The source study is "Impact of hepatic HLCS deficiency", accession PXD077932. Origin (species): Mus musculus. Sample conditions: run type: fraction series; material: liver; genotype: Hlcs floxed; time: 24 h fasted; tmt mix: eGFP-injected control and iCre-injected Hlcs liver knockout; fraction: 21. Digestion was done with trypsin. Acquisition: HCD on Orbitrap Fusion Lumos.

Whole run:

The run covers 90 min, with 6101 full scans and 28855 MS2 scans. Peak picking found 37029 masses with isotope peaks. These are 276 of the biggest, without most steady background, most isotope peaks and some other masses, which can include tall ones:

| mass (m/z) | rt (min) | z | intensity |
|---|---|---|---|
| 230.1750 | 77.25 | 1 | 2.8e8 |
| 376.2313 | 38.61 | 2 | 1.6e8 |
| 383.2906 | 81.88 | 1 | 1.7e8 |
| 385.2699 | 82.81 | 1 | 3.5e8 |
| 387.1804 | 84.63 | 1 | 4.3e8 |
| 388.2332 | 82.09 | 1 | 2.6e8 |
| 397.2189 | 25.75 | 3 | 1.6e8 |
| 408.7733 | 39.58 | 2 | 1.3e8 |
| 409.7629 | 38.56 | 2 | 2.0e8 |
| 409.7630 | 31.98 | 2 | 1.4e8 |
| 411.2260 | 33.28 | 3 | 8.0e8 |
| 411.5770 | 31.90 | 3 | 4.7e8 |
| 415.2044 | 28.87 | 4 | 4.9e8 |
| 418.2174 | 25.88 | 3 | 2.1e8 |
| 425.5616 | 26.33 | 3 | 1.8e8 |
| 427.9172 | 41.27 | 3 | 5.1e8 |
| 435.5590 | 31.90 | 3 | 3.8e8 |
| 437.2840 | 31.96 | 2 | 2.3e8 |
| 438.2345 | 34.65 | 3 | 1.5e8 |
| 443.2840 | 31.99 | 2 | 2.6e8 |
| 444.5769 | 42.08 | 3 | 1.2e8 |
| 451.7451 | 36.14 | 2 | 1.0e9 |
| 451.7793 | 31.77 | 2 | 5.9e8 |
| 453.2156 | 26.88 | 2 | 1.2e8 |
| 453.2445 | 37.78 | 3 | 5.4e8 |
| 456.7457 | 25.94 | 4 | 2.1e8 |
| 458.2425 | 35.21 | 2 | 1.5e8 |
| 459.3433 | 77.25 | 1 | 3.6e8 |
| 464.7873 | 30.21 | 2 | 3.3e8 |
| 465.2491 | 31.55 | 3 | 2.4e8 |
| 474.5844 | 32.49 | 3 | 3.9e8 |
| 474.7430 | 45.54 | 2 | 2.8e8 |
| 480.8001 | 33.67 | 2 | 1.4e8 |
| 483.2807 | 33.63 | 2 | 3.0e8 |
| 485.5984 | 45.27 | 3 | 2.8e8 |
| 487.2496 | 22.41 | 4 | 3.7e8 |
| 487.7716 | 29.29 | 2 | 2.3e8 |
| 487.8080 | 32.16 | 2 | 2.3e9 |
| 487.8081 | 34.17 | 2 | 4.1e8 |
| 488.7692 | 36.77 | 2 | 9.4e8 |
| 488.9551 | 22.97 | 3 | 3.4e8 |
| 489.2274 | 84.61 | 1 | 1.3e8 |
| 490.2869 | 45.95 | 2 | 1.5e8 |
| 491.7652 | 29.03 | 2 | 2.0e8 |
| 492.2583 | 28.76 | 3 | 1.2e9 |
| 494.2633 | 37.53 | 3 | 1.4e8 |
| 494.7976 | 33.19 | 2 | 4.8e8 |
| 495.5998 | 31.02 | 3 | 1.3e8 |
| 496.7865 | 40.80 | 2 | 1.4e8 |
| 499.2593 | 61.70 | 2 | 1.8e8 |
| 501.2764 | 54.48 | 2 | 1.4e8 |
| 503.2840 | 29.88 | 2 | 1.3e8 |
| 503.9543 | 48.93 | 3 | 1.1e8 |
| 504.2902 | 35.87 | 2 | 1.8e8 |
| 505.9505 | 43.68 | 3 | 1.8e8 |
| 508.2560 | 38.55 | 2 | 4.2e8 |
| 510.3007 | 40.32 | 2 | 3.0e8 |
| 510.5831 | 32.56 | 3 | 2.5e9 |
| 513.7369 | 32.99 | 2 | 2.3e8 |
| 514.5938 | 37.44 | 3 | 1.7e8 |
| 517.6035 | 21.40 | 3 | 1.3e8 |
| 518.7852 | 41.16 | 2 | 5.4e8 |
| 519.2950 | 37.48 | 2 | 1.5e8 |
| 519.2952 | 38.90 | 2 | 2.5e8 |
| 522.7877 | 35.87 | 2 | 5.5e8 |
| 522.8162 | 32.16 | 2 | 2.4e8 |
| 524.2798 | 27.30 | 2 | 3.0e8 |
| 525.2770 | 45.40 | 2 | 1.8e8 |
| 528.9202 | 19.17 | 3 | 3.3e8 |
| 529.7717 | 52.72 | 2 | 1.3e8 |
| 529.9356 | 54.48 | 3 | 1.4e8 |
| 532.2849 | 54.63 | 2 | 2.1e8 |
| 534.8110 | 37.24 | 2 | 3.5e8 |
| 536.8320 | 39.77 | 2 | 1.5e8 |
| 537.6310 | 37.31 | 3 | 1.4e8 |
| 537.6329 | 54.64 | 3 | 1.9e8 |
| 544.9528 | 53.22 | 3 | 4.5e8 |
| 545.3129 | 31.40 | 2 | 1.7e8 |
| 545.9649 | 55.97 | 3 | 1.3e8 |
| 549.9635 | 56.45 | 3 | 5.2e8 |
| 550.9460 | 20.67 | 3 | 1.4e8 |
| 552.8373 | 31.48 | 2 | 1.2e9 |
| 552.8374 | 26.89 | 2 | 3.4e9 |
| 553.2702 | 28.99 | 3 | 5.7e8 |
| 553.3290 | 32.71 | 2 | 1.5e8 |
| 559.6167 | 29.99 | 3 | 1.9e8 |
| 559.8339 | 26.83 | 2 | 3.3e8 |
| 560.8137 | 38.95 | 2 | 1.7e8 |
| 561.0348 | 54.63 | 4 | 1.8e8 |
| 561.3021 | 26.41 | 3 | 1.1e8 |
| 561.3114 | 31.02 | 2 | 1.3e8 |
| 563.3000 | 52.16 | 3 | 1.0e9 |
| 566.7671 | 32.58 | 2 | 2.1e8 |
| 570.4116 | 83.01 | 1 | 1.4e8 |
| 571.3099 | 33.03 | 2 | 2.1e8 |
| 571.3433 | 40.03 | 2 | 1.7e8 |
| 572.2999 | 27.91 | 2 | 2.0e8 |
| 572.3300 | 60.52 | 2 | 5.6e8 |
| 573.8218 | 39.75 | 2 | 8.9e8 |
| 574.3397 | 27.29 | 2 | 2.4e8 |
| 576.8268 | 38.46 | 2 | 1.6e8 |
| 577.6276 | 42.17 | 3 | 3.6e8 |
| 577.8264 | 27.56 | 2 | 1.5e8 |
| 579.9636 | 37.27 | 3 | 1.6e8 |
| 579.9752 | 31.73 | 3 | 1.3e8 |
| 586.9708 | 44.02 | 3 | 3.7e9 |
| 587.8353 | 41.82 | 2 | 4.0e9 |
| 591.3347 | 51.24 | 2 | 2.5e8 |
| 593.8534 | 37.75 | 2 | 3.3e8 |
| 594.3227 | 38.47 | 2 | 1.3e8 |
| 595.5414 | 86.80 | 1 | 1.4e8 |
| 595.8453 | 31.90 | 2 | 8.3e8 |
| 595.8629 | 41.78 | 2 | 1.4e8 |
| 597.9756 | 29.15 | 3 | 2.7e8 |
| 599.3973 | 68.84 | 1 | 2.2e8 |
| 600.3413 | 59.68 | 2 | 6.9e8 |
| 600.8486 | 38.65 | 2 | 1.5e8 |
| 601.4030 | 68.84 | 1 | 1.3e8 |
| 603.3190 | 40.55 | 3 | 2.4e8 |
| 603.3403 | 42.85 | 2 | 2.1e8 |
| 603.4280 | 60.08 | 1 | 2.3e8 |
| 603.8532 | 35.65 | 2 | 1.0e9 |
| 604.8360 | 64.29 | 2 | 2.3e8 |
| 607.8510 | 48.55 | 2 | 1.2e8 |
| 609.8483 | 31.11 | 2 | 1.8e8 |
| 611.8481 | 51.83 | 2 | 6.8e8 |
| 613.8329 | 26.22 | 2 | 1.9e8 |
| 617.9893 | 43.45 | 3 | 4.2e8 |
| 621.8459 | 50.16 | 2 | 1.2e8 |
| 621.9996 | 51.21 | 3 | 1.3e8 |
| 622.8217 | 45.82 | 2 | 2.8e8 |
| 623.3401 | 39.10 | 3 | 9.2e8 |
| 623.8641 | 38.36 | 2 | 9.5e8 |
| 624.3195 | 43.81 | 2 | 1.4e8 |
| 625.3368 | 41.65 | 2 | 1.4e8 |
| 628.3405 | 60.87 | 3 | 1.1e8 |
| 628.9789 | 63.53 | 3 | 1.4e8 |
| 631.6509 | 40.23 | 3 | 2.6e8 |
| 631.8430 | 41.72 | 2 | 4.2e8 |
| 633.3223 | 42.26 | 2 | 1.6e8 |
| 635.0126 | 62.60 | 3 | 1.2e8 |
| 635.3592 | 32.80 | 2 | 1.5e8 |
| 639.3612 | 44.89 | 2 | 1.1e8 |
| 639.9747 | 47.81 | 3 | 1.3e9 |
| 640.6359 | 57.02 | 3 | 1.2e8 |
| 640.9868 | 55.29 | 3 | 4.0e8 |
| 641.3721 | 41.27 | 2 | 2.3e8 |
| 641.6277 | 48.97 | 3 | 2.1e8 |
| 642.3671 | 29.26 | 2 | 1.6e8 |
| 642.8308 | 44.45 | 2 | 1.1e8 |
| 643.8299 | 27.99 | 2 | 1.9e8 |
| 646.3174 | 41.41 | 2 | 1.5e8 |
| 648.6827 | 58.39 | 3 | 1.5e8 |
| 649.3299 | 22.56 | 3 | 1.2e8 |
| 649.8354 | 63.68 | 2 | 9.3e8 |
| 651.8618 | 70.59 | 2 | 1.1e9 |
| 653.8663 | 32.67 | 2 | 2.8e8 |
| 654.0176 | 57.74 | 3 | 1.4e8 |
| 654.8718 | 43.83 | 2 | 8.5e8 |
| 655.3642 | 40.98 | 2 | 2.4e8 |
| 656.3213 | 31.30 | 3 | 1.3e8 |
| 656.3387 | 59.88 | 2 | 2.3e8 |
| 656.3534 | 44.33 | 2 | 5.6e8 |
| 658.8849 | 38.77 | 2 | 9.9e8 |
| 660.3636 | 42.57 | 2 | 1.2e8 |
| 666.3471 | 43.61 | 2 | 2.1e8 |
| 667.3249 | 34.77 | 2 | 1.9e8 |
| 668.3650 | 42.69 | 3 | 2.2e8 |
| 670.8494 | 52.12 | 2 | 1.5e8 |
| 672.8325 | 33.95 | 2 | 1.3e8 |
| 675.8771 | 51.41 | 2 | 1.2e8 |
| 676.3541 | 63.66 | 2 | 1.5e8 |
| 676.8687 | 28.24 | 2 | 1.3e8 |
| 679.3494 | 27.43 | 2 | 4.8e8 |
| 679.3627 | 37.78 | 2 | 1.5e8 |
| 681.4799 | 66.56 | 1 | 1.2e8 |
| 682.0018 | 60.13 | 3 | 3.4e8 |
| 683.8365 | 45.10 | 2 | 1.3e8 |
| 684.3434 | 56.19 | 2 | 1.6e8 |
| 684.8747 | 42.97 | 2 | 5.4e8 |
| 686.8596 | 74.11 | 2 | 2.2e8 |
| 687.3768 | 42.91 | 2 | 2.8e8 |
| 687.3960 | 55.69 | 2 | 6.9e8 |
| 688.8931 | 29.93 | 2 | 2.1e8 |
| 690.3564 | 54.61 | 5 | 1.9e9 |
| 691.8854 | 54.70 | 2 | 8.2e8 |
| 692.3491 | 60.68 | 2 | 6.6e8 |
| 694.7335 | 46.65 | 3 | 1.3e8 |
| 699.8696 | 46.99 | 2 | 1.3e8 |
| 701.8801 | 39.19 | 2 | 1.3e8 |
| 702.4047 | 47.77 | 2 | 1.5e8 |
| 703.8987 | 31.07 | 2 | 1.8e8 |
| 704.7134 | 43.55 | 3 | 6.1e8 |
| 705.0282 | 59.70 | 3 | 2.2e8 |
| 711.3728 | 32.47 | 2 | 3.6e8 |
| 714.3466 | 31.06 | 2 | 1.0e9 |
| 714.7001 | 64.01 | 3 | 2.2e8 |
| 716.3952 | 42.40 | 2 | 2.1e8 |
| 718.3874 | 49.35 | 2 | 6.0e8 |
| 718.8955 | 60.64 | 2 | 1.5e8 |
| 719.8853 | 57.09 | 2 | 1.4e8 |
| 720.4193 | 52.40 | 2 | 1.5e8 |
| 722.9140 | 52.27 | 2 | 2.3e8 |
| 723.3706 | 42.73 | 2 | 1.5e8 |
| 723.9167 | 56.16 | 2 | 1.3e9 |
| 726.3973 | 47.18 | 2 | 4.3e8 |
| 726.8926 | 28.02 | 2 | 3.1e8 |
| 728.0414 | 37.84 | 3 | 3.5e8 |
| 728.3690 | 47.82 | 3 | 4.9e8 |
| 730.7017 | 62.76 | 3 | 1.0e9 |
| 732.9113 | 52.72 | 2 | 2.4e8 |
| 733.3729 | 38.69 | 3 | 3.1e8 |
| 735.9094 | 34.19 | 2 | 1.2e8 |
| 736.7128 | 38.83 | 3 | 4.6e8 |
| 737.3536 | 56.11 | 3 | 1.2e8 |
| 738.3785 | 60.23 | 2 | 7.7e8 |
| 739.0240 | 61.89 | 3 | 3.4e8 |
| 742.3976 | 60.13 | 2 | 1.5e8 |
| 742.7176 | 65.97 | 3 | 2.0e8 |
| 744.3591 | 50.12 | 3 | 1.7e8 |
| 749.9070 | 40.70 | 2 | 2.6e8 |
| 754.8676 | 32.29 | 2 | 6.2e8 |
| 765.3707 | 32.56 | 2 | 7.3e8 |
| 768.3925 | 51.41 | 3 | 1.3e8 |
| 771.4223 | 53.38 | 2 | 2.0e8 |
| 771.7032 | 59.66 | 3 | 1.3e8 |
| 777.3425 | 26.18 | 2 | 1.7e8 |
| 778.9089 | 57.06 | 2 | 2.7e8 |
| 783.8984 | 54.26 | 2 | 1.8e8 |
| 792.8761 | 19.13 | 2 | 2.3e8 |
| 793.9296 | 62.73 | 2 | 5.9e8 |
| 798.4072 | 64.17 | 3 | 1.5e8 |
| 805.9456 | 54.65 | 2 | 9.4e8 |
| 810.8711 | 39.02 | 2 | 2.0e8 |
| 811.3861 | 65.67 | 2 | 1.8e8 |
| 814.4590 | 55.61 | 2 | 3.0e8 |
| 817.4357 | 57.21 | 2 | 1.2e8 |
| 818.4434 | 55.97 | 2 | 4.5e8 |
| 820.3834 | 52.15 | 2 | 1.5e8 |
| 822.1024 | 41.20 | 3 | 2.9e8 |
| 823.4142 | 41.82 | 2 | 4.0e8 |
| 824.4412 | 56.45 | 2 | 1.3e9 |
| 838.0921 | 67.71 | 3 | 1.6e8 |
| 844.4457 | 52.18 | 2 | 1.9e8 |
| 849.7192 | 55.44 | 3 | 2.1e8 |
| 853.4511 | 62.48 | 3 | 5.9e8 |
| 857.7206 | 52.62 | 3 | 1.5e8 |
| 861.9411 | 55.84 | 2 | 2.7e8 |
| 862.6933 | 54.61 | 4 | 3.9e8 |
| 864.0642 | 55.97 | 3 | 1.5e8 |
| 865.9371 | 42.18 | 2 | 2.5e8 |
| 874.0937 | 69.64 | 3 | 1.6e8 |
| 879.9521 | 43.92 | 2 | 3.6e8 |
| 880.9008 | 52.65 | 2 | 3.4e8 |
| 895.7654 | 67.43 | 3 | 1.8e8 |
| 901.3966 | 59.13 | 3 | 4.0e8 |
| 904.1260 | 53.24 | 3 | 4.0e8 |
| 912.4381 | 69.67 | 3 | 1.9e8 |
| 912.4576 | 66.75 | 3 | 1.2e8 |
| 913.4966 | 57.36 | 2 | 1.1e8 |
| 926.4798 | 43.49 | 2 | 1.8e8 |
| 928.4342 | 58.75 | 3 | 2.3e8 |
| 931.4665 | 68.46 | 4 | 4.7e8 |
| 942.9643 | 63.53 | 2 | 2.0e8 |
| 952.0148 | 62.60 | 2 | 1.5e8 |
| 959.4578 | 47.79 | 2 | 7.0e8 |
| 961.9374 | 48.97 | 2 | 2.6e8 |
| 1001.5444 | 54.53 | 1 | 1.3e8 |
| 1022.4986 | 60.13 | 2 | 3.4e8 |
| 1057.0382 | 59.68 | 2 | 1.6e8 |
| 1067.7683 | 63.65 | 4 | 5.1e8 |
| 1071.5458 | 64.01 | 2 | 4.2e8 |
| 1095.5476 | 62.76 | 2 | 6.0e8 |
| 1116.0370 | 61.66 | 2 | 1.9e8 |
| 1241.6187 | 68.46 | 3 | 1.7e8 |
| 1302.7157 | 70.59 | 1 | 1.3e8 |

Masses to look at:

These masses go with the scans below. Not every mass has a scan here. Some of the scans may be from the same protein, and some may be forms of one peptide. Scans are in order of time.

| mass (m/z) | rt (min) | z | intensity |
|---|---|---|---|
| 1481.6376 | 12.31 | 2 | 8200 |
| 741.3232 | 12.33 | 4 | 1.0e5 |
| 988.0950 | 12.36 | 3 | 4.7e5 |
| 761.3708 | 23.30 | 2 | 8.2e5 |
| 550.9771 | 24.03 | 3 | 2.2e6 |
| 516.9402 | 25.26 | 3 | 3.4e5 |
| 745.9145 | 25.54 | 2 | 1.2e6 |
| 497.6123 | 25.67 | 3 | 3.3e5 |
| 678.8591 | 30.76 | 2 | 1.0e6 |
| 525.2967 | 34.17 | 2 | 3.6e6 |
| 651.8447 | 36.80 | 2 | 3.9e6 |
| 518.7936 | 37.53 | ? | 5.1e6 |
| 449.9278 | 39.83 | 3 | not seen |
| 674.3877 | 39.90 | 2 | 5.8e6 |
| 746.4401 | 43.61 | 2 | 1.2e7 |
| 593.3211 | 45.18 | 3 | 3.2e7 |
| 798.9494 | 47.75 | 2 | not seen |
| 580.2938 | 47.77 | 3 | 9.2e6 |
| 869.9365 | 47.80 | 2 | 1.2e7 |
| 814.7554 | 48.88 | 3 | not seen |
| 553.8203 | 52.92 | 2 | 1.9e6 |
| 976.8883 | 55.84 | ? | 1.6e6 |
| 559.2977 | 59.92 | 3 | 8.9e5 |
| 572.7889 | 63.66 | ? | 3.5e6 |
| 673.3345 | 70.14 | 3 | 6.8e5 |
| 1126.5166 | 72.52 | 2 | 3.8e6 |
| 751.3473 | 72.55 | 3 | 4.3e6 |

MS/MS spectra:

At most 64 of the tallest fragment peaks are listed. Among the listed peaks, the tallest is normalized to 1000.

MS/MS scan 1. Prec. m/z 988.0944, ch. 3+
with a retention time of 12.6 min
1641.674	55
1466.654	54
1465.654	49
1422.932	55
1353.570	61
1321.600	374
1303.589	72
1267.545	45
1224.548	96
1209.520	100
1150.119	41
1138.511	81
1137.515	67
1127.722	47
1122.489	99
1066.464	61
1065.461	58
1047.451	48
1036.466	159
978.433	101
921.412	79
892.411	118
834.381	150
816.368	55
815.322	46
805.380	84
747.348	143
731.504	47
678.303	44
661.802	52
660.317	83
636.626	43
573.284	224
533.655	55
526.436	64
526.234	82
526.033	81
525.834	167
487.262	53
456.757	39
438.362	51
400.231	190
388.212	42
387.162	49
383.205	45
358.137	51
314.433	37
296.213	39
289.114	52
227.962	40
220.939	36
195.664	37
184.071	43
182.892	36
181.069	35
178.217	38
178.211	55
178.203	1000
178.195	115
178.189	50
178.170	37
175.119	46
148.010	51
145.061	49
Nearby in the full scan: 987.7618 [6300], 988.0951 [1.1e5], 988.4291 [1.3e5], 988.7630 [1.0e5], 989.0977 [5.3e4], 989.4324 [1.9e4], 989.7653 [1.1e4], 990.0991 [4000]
Assignment: [+229.1629]-GGGGN[+0.9840]SSSSGSGSGSGSGSPSTGSSGSSSSPGAR
Posterior probability: 95%
Ions assigned:
1321.600  y15
573.284  b5
400.231  y4
1036.466  y12
834.381  b8
747.348  b7
892.411  y10
978.433  b10
1209.520  b13
1122.489  b12
1224.548  y14
805.380  y9
660.317  b6
1138.511  y13 iso1
921.412  b9
1303.589  y15-H2O
1137.515  y13
1066.464  b11 iso1
1353.570  b15
1065.461  b11
816.368  b8-H2O
1641.674  b19
1466.654  y17 iso1
487.262  y5
289.114  int(SGSG)
1465.654  y17
145.061  int(SG)
1047.451  b11-H2O
175.119  y1
383.205  y4-NH3

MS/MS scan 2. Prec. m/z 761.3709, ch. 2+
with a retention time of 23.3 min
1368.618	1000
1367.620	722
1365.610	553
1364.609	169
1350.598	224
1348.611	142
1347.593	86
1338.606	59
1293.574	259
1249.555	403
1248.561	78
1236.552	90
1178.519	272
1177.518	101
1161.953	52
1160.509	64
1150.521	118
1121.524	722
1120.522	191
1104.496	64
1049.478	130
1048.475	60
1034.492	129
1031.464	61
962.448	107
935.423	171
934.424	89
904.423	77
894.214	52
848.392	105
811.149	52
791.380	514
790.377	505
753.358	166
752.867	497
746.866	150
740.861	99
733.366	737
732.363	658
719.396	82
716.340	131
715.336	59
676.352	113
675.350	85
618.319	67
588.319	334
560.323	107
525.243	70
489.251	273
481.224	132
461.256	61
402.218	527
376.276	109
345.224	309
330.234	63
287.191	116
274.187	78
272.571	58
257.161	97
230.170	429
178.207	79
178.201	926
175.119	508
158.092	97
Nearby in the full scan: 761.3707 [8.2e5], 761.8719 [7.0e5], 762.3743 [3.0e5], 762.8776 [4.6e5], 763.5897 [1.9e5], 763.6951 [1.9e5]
Assignment: [+229.1629]-GDSVSDNGSEAVR
Posterior probability: 99%
Ions assigned:
732.363  y7
402.218  b2
791.380  b6 iso1
175.119  y1
790.377  b6
230.170  whole tag
588.319  b4
345.224  y3
489.251  b3
1120.522  y11
287.191  b1
560.323  a4
1177.518  b10
158.092  y1-NH3
257.161  y2-NH3
934.424  y9
675.350  b5
1248.561  b11
274.187  y2
904.423  b7
618.319  y6
461.256  a3
1048.475  b9
715.336  y7-NH3

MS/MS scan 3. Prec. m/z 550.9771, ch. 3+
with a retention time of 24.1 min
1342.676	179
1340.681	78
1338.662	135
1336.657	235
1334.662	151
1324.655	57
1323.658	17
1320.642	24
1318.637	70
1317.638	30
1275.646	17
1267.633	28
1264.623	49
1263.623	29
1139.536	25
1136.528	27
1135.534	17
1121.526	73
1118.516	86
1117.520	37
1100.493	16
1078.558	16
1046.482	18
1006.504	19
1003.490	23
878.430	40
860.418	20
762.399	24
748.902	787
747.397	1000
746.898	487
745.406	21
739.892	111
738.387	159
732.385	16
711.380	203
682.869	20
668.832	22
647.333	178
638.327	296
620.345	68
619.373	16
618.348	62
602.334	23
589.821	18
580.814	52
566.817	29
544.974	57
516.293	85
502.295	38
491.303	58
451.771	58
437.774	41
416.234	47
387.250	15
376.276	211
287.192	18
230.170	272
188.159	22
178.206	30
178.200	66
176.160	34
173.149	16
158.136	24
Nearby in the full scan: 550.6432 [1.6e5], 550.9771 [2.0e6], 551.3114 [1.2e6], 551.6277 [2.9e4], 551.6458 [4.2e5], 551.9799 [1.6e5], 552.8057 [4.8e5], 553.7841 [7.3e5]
Assignment: [+229.1629]-GEK[+229.1629]EEEDK[+229.1629]
Posterior probability: 99%
Ions assigned:
638.327  b7++
230.170  whole tag
376.276  y1
516.293  b5++
620.345  y3
618.348  y6++
451.771  b4++
491.303  y2
544.974  precursor-H2O+++
580.814  b6++
416.234  b2
878.430  y5
602.334  y3-H2O
860.418  y5-H2O
682.869  y7++
287.192  b1
1275.646  b7
387.250  b3++

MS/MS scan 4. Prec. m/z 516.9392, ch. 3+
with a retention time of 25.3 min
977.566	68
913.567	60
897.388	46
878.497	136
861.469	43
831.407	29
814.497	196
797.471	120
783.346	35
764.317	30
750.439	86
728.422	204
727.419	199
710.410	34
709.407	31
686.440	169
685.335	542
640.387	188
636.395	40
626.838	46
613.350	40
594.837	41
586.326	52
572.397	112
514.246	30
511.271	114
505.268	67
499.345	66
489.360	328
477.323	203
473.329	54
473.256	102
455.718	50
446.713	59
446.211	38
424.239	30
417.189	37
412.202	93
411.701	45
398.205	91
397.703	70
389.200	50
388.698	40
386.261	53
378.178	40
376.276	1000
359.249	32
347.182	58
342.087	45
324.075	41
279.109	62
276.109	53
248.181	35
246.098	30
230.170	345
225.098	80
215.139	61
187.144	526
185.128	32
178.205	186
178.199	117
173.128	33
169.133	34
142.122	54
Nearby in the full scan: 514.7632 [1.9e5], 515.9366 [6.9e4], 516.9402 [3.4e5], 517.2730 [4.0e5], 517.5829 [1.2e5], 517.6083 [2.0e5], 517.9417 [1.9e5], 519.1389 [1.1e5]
Assignment: [+229.1629]-EGGPDHSYTK[+229.1629]
Posterior probability: 99%
Ions assigned:
376.276  y1
685.335  b5
230.170  whole tag
477.323  y2
727.419  y4
640.387  y3
473.256  b3
411.701  b6++
446.211  b7-H2O++
359.249  y1-NH3
709.407  y4-H2O

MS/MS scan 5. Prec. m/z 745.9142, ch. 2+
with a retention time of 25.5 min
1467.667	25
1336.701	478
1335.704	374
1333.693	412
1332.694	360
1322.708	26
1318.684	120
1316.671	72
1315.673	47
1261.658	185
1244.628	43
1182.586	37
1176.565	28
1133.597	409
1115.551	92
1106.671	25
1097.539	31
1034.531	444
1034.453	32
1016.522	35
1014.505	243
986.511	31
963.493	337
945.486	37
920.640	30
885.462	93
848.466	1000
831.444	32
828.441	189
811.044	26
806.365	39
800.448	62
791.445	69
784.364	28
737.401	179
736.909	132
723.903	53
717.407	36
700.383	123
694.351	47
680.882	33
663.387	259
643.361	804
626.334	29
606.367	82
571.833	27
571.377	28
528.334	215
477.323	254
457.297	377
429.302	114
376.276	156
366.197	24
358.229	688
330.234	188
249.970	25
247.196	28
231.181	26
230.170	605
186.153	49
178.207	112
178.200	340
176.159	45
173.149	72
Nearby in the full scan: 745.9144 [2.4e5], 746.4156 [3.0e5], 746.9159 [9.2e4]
Assignment: [+229.1629]-QVAN[+0.9840]GQGETK[+229.1629]
Posterior probability: 99%
Ions assigned:
848.466  y6
643.361  b4
358.229  b1
230.170  whole tag
1034.531  y8
1133.597  y9
457.297  b2
963.493  y7
663.387  y4
477.323  y2
1014.505  b8
528.334  b3
828.441  b6
330.234  a1
737.401  precursor-NH3++
376.276  y1
736.909  precursor-H2O++
700.383  b5
429.302  a2
885.462  b7
1115.551  b9
606.367  y3
791.445  y5
800.448  a6
945.486  y7-H2O
1016.522  y8-H2O
831.444  y6-NH3
986.511  a8
1097.539  b9-H2O
626.334  b4-NH3

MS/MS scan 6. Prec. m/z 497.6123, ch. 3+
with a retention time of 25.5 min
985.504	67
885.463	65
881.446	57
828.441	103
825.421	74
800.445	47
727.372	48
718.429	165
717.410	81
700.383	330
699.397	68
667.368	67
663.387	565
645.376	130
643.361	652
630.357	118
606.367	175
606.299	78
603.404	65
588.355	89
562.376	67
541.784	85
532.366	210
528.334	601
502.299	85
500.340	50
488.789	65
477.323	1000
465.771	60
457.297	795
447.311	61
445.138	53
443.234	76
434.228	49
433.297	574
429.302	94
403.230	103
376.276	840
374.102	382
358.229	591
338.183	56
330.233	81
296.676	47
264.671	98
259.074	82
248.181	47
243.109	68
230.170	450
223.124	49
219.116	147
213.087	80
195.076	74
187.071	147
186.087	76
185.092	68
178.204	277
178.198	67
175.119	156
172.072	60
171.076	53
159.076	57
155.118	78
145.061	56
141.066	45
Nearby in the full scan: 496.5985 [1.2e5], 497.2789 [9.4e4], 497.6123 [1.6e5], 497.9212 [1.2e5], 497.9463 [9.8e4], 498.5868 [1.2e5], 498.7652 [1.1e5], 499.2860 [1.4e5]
Same neutral mass as scan 5, at another charge and at about the same time. Recurring here: scan 5's b4, b5, b6, b7, y1, y2, y3 and y4.
Assignment: [+229.1629]-QVAN[+0.9840]GQGETK[+229.1629]
Posterior probability: 99%
Ions assigned:
477.323  y2
376.276  y1
457.297  b2
643.361  b4
528.334  b3
358.229  b1
663.387  y4
230.170  whole tag
700.383  b5
606.367  y3
187.071  int(AN[+0.9840])
645.376  y4-H2O
828.441  b6
429.302  a2
588.355  y3-H2O
330.233  a1
186.087  int(GQ)
243.109  int(GQG)
885.463  b7
159.076  int(AN[+0.9840]-CO)
500.340  a3
800.445  a6

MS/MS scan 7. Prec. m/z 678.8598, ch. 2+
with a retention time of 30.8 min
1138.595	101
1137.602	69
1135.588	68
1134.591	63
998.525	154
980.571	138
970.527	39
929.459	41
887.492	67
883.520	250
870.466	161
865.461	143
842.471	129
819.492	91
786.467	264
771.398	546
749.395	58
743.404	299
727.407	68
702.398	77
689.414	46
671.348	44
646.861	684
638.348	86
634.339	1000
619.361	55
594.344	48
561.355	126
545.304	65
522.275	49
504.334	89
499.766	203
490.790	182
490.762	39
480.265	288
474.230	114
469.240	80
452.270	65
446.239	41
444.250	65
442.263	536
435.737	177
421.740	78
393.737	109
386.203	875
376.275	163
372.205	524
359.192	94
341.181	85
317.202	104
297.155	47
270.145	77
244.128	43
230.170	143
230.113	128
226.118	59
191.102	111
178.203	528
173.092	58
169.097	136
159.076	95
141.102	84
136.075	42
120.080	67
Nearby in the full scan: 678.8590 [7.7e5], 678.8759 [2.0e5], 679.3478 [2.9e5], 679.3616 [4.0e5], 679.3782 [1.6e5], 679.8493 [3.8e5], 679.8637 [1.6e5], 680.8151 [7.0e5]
Assignment: [+229.1629]-SYPGHVQPATA
Posterior probability: 99%
Ions assigned:
634.339  b4
386.203  b5++
771.398  b5
743.404  a5
480.265  b2
499.766  b7++
435.737  b6++
870.466  b6
998.525  b7
230.170  whole tag
842.471  a6
191.102  y2
317.202  b1
359.192  y4
341.181  y4-H2O
469.240  y5-H2O
270.145  int(PAT)
452.270  a2
173.092  y2-H2O
297.155  int(QPA)
244.128  y3-H2O
136.075  Y immonium
970.527  a7
490.762  b7-H2O++

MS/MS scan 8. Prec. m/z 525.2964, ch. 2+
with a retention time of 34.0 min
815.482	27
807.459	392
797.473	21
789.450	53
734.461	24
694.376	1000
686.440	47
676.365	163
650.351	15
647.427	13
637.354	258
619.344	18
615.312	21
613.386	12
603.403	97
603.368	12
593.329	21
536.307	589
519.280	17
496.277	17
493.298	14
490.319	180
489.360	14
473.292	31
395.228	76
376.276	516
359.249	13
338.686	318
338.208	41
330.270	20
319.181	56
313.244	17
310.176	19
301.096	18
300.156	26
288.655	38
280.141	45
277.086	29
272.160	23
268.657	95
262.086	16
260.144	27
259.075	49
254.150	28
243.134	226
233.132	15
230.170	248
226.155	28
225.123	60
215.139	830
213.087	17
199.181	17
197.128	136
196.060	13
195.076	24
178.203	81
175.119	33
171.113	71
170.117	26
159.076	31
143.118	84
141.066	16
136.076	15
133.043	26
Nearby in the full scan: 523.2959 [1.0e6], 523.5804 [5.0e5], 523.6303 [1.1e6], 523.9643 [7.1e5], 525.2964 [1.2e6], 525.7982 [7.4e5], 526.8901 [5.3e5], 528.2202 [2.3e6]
Assignment: EILGTC[+57.0215]K[+229.1629]
Posterior probability: 99%
Ions assigned:
694.376  y4
215.139  a2
536.307  y2
376.276  y1
807.459  y5
338.686  y4-H2O++
637.354  y3
230.170  whole tag
243.134  b2
676.365  y4-H2O
143.118  int(LG-CO)
395.228  b4-H2O
171.113  int(LG)
225.123  b2-H2O
789.450  y5-H2O
338.208  b3-H2O
159.076  int(GT)
254.150  int(LGT-H2O)
133.043  C(cam) immonium
272.160  int(LGT)
619.344  y3-H2O
519.280  y2-NH3
496.277  b5-H2O
141.066  int(GT-H2O)
262.086  int(TC[+57.0215])
359.249  y1-NH3

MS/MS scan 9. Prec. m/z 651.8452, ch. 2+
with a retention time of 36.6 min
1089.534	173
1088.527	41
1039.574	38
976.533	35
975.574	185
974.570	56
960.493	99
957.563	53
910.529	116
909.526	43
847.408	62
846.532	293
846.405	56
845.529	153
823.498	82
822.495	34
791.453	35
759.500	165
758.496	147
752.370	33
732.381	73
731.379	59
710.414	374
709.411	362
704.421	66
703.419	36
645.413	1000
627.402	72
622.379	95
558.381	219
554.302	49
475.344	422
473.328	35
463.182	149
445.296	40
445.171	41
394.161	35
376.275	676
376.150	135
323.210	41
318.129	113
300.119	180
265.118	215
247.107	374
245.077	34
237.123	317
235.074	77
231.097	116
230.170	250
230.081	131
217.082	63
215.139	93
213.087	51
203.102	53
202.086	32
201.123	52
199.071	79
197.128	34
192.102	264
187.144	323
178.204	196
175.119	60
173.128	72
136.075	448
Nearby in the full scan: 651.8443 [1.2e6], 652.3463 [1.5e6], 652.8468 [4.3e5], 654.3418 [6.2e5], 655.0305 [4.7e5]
Assignment: YTESISM[+15.9949]VK[+229.1629]
Posterior probability: 99%
Ions assigned:
645.413  y4-CH4SO
376.275  y1
136.075  Y immonium
475.344  y2
247.107  b2-H2O
709.411  y4
237.123  a2
230.170  whole tag
558.381  y3-CH4SO
265.118  b2
300.119  int(TES-H2O)
845.529  y6-CH4SO
463.182  b4-H2O
758.496  y5-CH4SO
376.150  b3-H2O
318.129  int(TES)
622.379  y3
974.570  y7-CH4SO
909.526  y6
394.161  b3
822.495  y5

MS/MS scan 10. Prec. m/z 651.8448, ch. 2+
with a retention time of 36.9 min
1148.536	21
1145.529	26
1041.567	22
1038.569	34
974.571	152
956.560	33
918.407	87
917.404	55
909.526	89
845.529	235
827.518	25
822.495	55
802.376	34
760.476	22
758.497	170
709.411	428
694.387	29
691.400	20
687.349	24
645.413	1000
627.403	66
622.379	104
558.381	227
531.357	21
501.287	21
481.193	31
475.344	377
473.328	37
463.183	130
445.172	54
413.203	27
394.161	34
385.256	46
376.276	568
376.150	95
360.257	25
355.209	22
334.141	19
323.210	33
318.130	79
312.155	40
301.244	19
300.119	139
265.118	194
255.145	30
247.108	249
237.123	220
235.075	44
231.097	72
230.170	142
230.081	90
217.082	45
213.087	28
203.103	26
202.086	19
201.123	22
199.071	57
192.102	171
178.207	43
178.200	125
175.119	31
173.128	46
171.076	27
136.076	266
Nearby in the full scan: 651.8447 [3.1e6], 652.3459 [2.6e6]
The same precursor as scan 9 and at about the same time. Shared peaks include that scan's b2, b3, y1, y2, y3, y4, y5 and y6.
Assignment: YTESISM[+15.9949]VK[+229.1629]
Posterior probability: 99%
Ions assigned:
645.413  y4-CH4SO
376.276  y1
709.411  y4
475.344  y2
136.076  Y immonium
247.108  b2-H2O
845.529  y6-CH4SO
558.381  y3-CH4SO
237.123  a2
265.118  b2
758.497  y5-CH4SO
974.571  y7-CH4SO
230.170  whole tag
300.119  int(TES-H2O)
463.183  b4-H2O
622.379  y3
376.150  b3-H2O
909.526  y6
318.130  int(TES)
231.097  int(TE)
199.071  int(ES-H2O)
822.495  y5
173.128  int(SI-CO)
217.082  int(ES)
235.075  int(SM[+15.9949])
1038.569  y7
394.161  b3
323.210  y4-CH4SO++
481.193  b4
213.087  int(TE-H2O)
203.103  int(TE-CO)
355.209  y4++
201.123  int(SI)
691.400  y4-H2O
334.141  int(SM[+15.9949]V)

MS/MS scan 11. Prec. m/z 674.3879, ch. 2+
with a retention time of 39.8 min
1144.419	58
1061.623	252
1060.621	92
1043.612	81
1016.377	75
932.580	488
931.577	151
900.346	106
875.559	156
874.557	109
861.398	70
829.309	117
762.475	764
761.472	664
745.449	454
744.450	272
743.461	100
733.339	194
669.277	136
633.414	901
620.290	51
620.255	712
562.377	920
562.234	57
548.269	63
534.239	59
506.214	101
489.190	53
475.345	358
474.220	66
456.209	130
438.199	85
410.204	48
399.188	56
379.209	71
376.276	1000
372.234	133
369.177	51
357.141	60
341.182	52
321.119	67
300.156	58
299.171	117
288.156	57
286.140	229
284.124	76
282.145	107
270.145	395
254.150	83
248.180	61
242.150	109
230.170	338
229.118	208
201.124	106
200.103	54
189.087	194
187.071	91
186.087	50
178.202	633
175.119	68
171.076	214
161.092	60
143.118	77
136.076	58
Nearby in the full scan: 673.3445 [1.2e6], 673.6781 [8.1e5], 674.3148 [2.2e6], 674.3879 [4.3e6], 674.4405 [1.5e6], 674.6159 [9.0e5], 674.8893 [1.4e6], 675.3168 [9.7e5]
Assignment: STVEGIQASVK[+229.1629]
Posterior probability: 99%
Ions assigned:
376.276  y1
562.377  y3
633.414  y4
761.472  y5
270.145  b3-H2O
475.345  y2
230.170  whole tag
744.450  y5-NH3
286.140  int(VEG)
171.076  b2-H2O
229.118  int(VE)
189.087  b2
931.577  y7
372.234  y5-H2O++
456.209  b5-H2O
299.171  int(GIQ)
874.557  y6
242.150  int(IQ)
282.145  int(EGI-H2O)
201.124  int(TV)
743.461  y5-H2O
1060.621  y8
187.071  int(EG)
474.220  b5
161.092  a2
300.156  int(EGI)
288.156  b3
399.188  b4-H2O
200.103  int(QA)

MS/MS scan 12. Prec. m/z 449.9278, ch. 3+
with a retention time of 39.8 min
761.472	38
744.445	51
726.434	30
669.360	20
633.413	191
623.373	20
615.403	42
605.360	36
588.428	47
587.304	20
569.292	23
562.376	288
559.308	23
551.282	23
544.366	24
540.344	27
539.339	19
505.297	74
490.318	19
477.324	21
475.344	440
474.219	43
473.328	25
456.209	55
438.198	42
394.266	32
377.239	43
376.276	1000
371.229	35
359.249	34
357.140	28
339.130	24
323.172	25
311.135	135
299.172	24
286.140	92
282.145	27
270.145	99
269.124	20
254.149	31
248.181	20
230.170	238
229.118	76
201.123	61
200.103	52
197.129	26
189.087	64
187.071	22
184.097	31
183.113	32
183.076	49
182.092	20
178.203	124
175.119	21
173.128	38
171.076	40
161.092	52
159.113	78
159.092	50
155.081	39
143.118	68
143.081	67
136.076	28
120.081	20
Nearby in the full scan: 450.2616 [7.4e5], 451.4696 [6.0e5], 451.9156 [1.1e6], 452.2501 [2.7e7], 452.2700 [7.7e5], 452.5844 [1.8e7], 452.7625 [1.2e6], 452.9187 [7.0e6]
The same neutral mass as scan 11, in a different charge state and at about the same time. Recurring here: that scan's b2, b5, y1, y2, y3, y4 and y5.
Assignment: STVEGIQASVK[+229.1629]
Posterior probability: 99%
Ions assigned:
376.276  y1
475.344  y2
562.376  y3
230.170  whole tag
633.413  y4
270.145  b3-H2O
286.140  int(VEG)
229.118  int(VE)
189.087  b2
201.123  int(TV)
456.209  b5-H2O
200.103  int(QA)
161.092  a2
744.445  y5-NH3
474.219  b5
615.403  y4-H2O
171.076  b2-H2O
173.128  int(TV-CO)
761.472  y5
359.249  y1-NH3
183.113  int(TV-H2O)
299.172  int(GIQ)
544.366  y3-H2O
559.308  a6
569.292  b6-H2O
187.071  int(EG)
587.304  b6

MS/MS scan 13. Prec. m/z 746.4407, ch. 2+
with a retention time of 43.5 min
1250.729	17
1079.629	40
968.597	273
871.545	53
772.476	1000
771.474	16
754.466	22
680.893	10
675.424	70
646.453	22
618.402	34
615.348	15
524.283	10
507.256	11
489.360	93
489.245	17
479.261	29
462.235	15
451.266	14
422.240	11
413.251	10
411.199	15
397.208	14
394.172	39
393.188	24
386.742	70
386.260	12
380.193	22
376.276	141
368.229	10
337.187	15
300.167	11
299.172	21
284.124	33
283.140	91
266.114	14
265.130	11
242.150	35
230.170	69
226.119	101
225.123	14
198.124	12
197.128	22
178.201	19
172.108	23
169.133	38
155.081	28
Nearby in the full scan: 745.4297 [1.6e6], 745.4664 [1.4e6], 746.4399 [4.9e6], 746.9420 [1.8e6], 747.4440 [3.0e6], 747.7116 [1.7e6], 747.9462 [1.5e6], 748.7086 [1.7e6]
Assignment: IQGPQPVPGEIK[+229.1629]
Posterior probability: 99%
Ions assigned:
772.476  y5
968.597  y7
376.276  y1
226.119  int(PQ)
489.360  y2
283.140  int(QGP)
675.424  y4
230.170  whole tag
871.545  y6
1079.629  y8-NH3
169.133  int(PV-CO)
242.150  b2
618.402  y3
284.124  int(PGE)
155.081  int(GP)
197.128  int(PV)
754.466  y5-H2O
380.193  int(GPQP)
299.172  b3
1250.729  y10
411.199  int(QGPQ)
266.114  int(PGE-H2O)
397.208  int(PGEI)
225.123  b2-NH3
198.124  int(PQ-CO)
422.240  int(PQPV)
507.256  b5-NH3
680.893  y11-H2O++
524.283  b5

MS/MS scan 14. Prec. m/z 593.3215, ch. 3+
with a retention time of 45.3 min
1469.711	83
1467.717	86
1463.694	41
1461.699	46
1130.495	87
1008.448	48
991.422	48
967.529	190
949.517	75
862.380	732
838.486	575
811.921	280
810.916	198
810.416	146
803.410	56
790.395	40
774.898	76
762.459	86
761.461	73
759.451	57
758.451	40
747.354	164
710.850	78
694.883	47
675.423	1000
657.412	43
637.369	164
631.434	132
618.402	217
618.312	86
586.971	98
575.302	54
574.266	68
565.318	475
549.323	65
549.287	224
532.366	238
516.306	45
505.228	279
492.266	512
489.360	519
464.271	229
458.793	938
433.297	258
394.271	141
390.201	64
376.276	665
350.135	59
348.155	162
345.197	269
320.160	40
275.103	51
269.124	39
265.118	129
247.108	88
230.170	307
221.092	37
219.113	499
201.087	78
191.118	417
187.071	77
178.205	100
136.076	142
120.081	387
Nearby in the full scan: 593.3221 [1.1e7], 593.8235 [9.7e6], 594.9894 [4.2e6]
Assignment: [+229.1629]-C[+57.0215]DLEDERVVGK[+229.1629]
Posterior probability: 99%
Ions assigned:
458.793  y6++
862.380  b5
376.276  y1
230.170  whole tag
505.228  b2
433.297  y2
532.366  y3
637.369  y9++
747.354  b4
394.271  y5++
631.434  y4
1130.495  b7-NH3
618.312  b3
574.266  b7++
390.201  b1
991.422  b6
694.883  y10++
516.306  y7++

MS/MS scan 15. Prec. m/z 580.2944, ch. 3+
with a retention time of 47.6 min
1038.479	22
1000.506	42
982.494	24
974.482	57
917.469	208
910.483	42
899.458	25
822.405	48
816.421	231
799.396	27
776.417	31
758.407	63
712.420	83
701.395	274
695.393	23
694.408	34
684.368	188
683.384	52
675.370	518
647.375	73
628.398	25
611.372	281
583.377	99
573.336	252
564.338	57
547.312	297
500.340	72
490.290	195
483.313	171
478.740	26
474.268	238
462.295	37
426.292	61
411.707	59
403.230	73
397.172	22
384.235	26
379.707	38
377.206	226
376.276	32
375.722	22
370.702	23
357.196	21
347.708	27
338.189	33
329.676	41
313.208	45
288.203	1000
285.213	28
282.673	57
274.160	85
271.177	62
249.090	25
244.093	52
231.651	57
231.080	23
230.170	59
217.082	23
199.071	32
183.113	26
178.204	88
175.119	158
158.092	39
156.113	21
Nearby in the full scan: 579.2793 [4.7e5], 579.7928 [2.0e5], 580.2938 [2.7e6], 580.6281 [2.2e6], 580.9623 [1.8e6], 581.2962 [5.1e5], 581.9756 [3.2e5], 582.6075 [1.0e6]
Assignment: [+229.1629]-M[+15.9949]LGQM[+15.9949]TDQVADLR
Posterior probability: 99%
Ions assigned:
288.203  y2
675.370  b4
547.312  b3
611.372  b4-CH4SO
701.395  y6
573.336  y5
474.268  y4
816.421  y7
377.206  b1
917.469  y8
490.290  b2
684.368  y6-NH3
483.313  b3-CH4SO
175.119  y1
647.375  a4
403.230  y3
758.407  b5-CH4SO
271.177  y2-NH3
426.292  b2-CH4SO
230.170  whole tag
974.482  b7-CH4SO
244.093  int(DQ)
683.384  y6-H2O
822.405  b5
1000.506  y9-CH4SO
158.092  y1-NH3
462.295  a2
199.071  int(TD-H2O)
799.396  y7-NH3
899.458  y8-H2O
249.090  int(M[+15.9949]T)
231.080  int(M[+15.9949]T-H2O)
217.082  int(TD)
1038.479  b7

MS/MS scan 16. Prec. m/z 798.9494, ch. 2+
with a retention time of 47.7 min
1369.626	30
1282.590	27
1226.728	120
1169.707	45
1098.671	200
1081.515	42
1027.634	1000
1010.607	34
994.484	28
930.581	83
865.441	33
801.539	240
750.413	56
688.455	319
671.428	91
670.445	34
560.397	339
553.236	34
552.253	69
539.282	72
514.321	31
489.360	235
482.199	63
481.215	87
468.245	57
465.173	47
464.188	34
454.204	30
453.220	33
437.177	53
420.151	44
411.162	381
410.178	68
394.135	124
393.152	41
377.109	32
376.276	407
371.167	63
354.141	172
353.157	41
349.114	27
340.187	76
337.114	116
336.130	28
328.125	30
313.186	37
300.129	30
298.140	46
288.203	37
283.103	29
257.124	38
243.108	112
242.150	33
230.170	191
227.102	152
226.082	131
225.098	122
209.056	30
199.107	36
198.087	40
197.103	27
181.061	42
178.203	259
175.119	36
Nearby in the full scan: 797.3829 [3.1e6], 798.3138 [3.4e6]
Assignment: QNQGAAPEIQALK[+229.1629]
Posterior probability: 99%
Ions assigned:
1027.634  y7
376.276  y1
411.162  b4-NH3
560.397  y3
688.455  y4
801.539  y5
489.360  y2
1098.671  y8
230.170  whole tag
354.141  b3-NH3
227.102  int(PE)
226.082  b2-NH3
225.098  b2-H2O
1226.728  y10
243.108  b2
671.428  y4-NH3
481.215  b5-H2O
930.581  y6
340.187  int(PEI)
539.282  int(PEIQA)
552.253  b6-H2O
410.178  b4-H2O
482.199  b5-NH3
371.167  b3
468.245  int(PEIQ)
298.140  int(APE)
1169.707  y9
353.157  b3-H2O
257.124  int(QGA)
313.186  int(IQA)
199.107  int(PE-CO)
670.445  y4-H2O
1010.607  y7-NH3
553.236  b6-NH3
242.150  int(IQ)
514.321  y7++
300.129  int(NQG)

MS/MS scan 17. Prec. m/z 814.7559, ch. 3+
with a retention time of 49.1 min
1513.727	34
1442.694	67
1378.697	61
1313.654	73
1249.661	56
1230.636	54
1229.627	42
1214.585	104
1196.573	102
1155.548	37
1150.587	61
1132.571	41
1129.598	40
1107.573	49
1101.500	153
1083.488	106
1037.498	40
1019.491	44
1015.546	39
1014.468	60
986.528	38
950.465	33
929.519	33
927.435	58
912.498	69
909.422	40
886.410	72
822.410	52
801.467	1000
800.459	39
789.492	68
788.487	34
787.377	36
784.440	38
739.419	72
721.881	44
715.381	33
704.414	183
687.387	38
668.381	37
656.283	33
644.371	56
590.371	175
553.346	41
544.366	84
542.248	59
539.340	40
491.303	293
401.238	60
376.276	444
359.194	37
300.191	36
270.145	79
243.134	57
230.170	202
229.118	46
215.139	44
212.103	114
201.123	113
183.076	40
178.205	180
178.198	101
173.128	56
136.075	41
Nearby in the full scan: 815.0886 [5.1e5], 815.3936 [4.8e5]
Assignment: none found

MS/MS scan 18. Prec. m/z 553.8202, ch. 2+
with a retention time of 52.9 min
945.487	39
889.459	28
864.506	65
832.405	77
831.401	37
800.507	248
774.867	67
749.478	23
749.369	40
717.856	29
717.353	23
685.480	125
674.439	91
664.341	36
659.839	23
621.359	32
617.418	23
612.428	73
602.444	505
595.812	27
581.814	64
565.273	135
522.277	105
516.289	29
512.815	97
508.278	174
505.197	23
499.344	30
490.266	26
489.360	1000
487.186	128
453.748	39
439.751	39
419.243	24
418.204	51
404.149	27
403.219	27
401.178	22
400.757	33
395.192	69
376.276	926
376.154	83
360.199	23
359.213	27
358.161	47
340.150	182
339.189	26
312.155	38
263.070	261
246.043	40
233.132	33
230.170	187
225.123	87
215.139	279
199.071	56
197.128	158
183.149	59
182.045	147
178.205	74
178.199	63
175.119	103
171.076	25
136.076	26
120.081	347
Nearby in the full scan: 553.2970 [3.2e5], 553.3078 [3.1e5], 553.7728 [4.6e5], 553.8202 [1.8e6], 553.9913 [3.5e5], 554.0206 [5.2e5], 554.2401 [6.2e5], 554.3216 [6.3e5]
Assignment: EIDM[+15.9949]LLK[+229.1629]
Posterior probability: 99%
Ions assigned:
489.360  y2
376.276  y1
602.444  y3
215.139  a2
263.070  int(DM[+15.9949])
800.507  y5-CH4SO
230.170  whole tag
340.150  b3-H2O
487.186  b4-H2O
685.480  y4-CH4SO
225.123  b2-H2O
376.154  int(IDM[+15.9949])
864.506  y5
358.161  b3
749.478  y4
505.197  b4

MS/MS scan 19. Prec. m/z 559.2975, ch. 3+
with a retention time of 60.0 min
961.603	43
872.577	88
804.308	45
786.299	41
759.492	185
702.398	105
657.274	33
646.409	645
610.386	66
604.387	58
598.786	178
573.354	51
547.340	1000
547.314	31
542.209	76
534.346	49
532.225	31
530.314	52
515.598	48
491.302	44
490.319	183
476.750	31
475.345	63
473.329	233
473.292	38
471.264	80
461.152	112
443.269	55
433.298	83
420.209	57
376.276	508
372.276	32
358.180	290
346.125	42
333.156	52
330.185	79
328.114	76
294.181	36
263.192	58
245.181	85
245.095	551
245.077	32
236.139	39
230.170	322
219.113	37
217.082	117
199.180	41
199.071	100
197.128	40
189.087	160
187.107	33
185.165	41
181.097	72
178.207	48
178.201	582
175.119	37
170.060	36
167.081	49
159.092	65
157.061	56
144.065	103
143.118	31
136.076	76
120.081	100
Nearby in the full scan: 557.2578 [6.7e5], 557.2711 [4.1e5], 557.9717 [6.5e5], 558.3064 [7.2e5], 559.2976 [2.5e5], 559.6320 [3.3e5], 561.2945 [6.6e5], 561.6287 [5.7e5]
Assignment: DTEDVPM[+15.9949]ILVGNK[+229.1629]
Posterior probability: 98%
Ions assigned:
547.340  y3
646.409  y4
245.095  int(PM[+15.9949])
376.276  y1
230.170  whole tag
358.180  int(PM[+15.9949]I)
759.492  y5
490.319  y2
189.087  a2
217.082  b2
461.152  b4
199.071  b2-H2O
872.577  y6
471.264  int(PM[+15.9949]IL)
542.209  b5-H2O
328.114  b3-H2O
530.314  y3-NH3
804.308  b7
346.125  b3
786.299  b7-H2O
197.128  int(VP)
473.292  y2-NH3
657.274  b6
245.077  int(ED)

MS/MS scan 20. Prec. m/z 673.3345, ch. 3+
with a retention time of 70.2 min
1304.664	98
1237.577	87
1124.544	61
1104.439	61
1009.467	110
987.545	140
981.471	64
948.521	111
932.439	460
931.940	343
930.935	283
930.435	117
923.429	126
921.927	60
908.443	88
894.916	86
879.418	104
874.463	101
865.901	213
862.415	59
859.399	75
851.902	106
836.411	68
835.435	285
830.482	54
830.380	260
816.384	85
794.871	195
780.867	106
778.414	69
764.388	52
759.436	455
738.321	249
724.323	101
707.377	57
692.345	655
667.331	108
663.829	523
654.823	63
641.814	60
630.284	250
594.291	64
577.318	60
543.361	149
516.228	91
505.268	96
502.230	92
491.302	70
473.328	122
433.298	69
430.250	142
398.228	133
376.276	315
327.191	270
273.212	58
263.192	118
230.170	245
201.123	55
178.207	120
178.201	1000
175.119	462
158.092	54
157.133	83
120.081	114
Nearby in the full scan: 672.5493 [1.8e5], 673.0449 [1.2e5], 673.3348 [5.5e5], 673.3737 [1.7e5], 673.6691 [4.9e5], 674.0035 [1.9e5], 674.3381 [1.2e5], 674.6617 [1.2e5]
Assignment: no confident match

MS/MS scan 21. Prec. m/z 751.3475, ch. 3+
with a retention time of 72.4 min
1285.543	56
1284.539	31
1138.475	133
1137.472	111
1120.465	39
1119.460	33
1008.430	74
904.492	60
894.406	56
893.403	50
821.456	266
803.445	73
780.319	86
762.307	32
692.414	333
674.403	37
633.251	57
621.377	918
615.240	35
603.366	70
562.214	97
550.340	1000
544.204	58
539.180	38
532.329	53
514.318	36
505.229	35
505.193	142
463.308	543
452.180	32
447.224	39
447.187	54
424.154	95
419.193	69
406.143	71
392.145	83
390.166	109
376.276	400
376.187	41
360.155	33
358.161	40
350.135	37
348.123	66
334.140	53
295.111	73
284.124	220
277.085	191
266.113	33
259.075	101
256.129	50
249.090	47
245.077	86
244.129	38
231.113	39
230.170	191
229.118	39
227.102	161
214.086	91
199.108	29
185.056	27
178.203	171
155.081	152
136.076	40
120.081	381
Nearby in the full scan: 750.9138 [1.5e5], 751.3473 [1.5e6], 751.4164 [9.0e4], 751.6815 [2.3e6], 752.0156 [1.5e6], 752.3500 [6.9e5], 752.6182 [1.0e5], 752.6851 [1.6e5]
Assignment: GPEYDAFLDEFM[+15.9949]EAASSK[+229.1629]
Posterior probability: 99%
Ions assigned:
550.340  y3
621.377  y4
463.308  y2
376.276  y1
120.081  F immonium
692.414  y5
821.456  y6
284.124  b3
230.170  whole tag
277.085  int(M[+15.9949]E)
227.102  int(PE)
155.081  b2
505.193  int(PEYD)
1138.475  b10 iso1
1137.472  b10
390.166  int(PEY)
259.075  int(M[+15.9949]E-H2O)
562.214  b5
424.154  int(EFM[+15.9949])
245.077  int(DE)
780.319  b7
392.145  int(DEF)
1008.430  b9
803.445  y6-H2O
295.111  int(FM[+15.9949])
406.143  int(EFM[+15.9949]-H2O)
603.366  y4-H2O
419.193  a4
348.123  int(M[+15.9949]EA)
904.492  y7-CH4SO
544.204  b5-H2O
633.251  b6
894.406  b8 iso1
447.187  b4
334.140  int(DAF)
532.329  y3-H2O
893.403  b8
256.129  a3
249.090  int(M[+15.9949]E-CO)
376.187  int(FLD)
136.076  Y immonium
358.161  int(LDE)
1120.465  b10-H2O iso1
447.224  int(DAFL)
229.118  int(LD)
539.180  int(DEFM[+15.9949])
350.135  int(YDA)
674.403  y5-H2O
615.240  b6-H2O
505.229  int(FLDE)
1119.460  b10-H2O
266.113  b3-H2O
762.307  b7-H2O
1284.539  b11
199.108  int(PE-CO)

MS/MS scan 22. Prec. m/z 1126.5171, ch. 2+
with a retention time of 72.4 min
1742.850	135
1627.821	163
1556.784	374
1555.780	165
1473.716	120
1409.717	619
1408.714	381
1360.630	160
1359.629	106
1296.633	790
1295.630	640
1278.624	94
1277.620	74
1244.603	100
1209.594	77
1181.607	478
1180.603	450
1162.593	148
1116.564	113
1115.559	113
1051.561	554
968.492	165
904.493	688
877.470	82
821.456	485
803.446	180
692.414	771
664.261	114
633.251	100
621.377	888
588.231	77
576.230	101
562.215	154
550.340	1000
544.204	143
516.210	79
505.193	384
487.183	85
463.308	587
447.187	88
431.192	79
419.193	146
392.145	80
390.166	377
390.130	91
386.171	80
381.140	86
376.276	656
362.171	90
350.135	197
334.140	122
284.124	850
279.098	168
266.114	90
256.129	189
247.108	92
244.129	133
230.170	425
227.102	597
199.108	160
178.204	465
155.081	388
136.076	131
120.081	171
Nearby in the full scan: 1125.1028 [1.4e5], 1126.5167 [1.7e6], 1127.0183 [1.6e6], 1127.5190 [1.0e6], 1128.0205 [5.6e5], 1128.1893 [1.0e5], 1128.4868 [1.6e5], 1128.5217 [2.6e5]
Same neutral mass as scan 21, in a different charge state and at about the same time. Recurring here: scan 21's b5, b6, y1, y2, y3, y4, y5 and y6.
Assignment: GPEYDAFLDEFM[+15.9949]EAASSK[+229.1629]
Posterior probability: 99%
Ions assigned:
550.340  y3
621.377  y4
284.124  b3
1296.633  y10-CH4SO iso1
692.414  y5
904.493  y7-CH4SO
376.276  y1
1295.630  y10-CH4SO
1409.717  y11-CH4SO iso1
227.102  int(PE)
463.308  y2
1051.561  y8-CH4SO
821.456  y6
1181.607  y9-CH4SO iso1
1180.603  y9-CH4SO
230.170  whole tag
155.081  b2
505.193  int(PEYD)
1408.714  y11-CH4SO
390.166  int(PEY)
350.135  int(YDA)
256.129  a3
803.446  y6-H2O
120.081  F immonium
279.098  int(YD)
968.492  y7
1555.780  y12-CH4SO
199.108  int(PE-CO)
1360.630  y10 iso1
562.215  b5
419.193  a4
544.204  b5-H2O
136.076  Y immonium
334.140  int(DAF)
1116.564  y8 iso1
1115.559  y8
1359.629  y10
576.230  int(PEYDA)
633.251  b6
1244.603  y9
266.114  b3-H2O
447.187  b4
392.145  int(DEF)

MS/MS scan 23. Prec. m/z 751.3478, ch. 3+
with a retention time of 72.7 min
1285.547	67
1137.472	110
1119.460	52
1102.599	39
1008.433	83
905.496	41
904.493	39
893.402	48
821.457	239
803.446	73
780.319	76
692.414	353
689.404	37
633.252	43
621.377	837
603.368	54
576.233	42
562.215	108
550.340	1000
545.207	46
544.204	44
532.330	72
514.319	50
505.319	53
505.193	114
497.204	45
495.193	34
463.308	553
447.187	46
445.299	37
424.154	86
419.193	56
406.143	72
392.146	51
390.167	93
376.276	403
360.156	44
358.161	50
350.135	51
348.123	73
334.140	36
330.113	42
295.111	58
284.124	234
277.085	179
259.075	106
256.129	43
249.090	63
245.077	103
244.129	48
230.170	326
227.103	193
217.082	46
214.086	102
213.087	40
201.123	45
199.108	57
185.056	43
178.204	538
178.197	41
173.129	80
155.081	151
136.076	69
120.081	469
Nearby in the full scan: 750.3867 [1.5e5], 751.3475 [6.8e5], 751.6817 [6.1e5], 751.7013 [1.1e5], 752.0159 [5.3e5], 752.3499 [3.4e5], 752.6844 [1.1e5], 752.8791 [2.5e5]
Same precursor as scan 21 and at about the same time. Recurring here: scan 21's b9, b10, y1, y2, y3, y4, y5 and y6.
Assignment: GPEYDAFLDEFM[+15.9949]EAASSK[+229.1629]
Posterior probability: 99%
Ions assigned:
550.340  y3
621.377  y4
463.308  y2
120.081  F immonium
376.276  y1
692.414  y5
230.170  whole tag
821.457  y6
284.124  b3
227.103  int(PE)
277.085  int(M[+15.9949]E)
155.081  b2
505.193  int(PEYD)
1137.472  b10
562.215  b5
259.075  int(M[+15.9949]E-H2O)
245.077  int(DE)
390.167  int(PEY)
424.154  int(EFM[+15.9949])
1008.433  b9
780.319  b7
803.446  y6-H2O
348.123  int(M[+15.9949]EA)
532.330  y3-H2O
406.143  int(EFM[+15.9949]-H2O)
136.076  Y immonium
249.090  int(M[+15.9949]E-CO)
295.111  int(FM[+15.9949])
199.108  int(PE-CO)
419.193  a4
603.368  y4-H2O
1119.460  b10-H2O
350.135  int(YDA)
392.146  int(DEF)
358.161  int(LDE)
893.402  b8
447.187  b4
217.082  int(DE-CO)
497.204  int(YDAF)
544.204  b5-H2O
256.129  a3
633.252  b6
576.233  int(PEYDA)
330.113  int(M[+15.9949]EA-H2O)
905.496  y7-CH4SO iso1
904.493  y7-CH4SO
445.299  y2-H2O
334.140  int(DAF)
495.193  int(FM[+15.9949]EA)

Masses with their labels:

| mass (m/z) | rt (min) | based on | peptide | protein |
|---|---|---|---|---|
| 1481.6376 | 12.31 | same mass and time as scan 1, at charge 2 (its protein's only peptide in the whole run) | [+229.1629]-GGGGN[+0.9840]SSSSGSGSGSGSGSPSTGSSGSSSSPGAR | Asph (rests on one peptide) |
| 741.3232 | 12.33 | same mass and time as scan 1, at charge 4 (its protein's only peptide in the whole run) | [+229.1629]-GGGGN[+0.9840]SSSSGSGSGSGSGSPSTGSSGSSSSPGAR | Asph (rests on one peptide) |
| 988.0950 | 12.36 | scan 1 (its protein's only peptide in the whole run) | [+229.1629]-GGGGN[+0.9840]SSSSGSGSGSGSGSPSTGSSGSSSSPGAR | Asph (rests on one peptide) |
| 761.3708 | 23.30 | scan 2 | [+229.1629]-GDSVSDNGSEAVR | Pdcd4 |
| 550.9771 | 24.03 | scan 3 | [+229.1629]-GEK[+229.1629]EEEDK[+229.1629] | Hsp90ab1 |
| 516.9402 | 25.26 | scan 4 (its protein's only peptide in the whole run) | [+229.1629]-EGGPDHSYTK[+229.1629] | Lrp4 (rests on one peptide) |
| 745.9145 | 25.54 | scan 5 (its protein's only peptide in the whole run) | [+229.1629]-QVAN[+0.9840]GQGETK[+229.1629] | Spag9 (rests on one peptide) |
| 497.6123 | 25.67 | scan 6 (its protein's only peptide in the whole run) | [+229.1629]-QVAN[+0.9840]GQGETK[+229.1629] | Spag9 (rests on one peptide) |
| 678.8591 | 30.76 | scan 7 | [+229.1629]-SYPGHVQPATA | Hook3 |
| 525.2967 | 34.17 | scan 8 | EILGTC[+57.0215]K[+229.1629] | Vcl |
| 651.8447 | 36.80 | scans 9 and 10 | YTESISM[+15.9949]VK[+229.1629] | Neu1 |
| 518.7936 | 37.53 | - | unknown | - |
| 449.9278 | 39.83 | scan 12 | STVEGIQASVK[+229.1629] | Vcl |
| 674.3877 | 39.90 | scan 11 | STVEGIQASVK[+229.1629] | Vcl |
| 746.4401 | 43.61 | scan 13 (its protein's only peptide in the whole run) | IQGPQPVPGEIK[+229.1629] | Slc25a21 (rests on one peptide) |
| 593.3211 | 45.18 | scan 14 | [+229.1629]-C[+57.0215]DLEDERVVGK[+229.1629] | Rap1a (or a close relative) |
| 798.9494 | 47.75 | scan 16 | QNQGAAPEIQALK[+229.1629] | Hook3 |
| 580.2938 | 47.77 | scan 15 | [+229.1629]-M[+15.9949]LGQM[+15.9949]TDQVADLR | Vcl |
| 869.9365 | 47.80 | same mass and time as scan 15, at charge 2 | [+229.1629]-M[+15.9949]LGQM[+15.9949]TDQVADLR | Vcl |
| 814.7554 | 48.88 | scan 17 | unknown | - |
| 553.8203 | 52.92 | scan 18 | EIDM[+15.9949]LLK[+229.1629] | Pdcd4 |
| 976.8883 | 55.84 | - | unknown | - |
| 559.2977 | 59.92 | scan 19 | DTEDVPM[+15.9949]ILVGNK[+229.1629] | Rap1a |
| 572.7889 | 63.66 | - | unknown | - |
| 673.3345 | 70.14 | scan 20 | unknown | - |
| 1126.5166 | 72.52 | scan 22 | GPEYDAFLDEFM[+15.9949]EAASSK[+229.1629] | Me1 |
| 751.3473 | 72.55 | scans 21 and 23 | GPEYDAFLDEFM[+15.9949]EAASSK[+229.1629] | Me1 |

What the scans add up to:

- Scans 2 and 18: 2 peptides of Programmed cell death protein 4 (Pdcd4, Q61823). These scans cover residues 74-86 and 330-336 of its 469 residues.
- Scans 7 and 16: 2 peptides of Protein Hook homolog 3 (Hook3, Q8BUK6). These scans cover residues 622-634 and 707-717 of its 718 residues.
- Scans 8, 11, 12 and 15: 3 peptides of Vinculin (Vcl, Q64727). These scans cover residues 320-339 and 656-666 of its 1066 residues.
- Scans 14 and 19: 2 peptides of Ras-related protein Rap-1A (Rap1a, P62835). These scans cover residues 105-128 of its 184 residues. 1 of the peptides could also come from a close relative.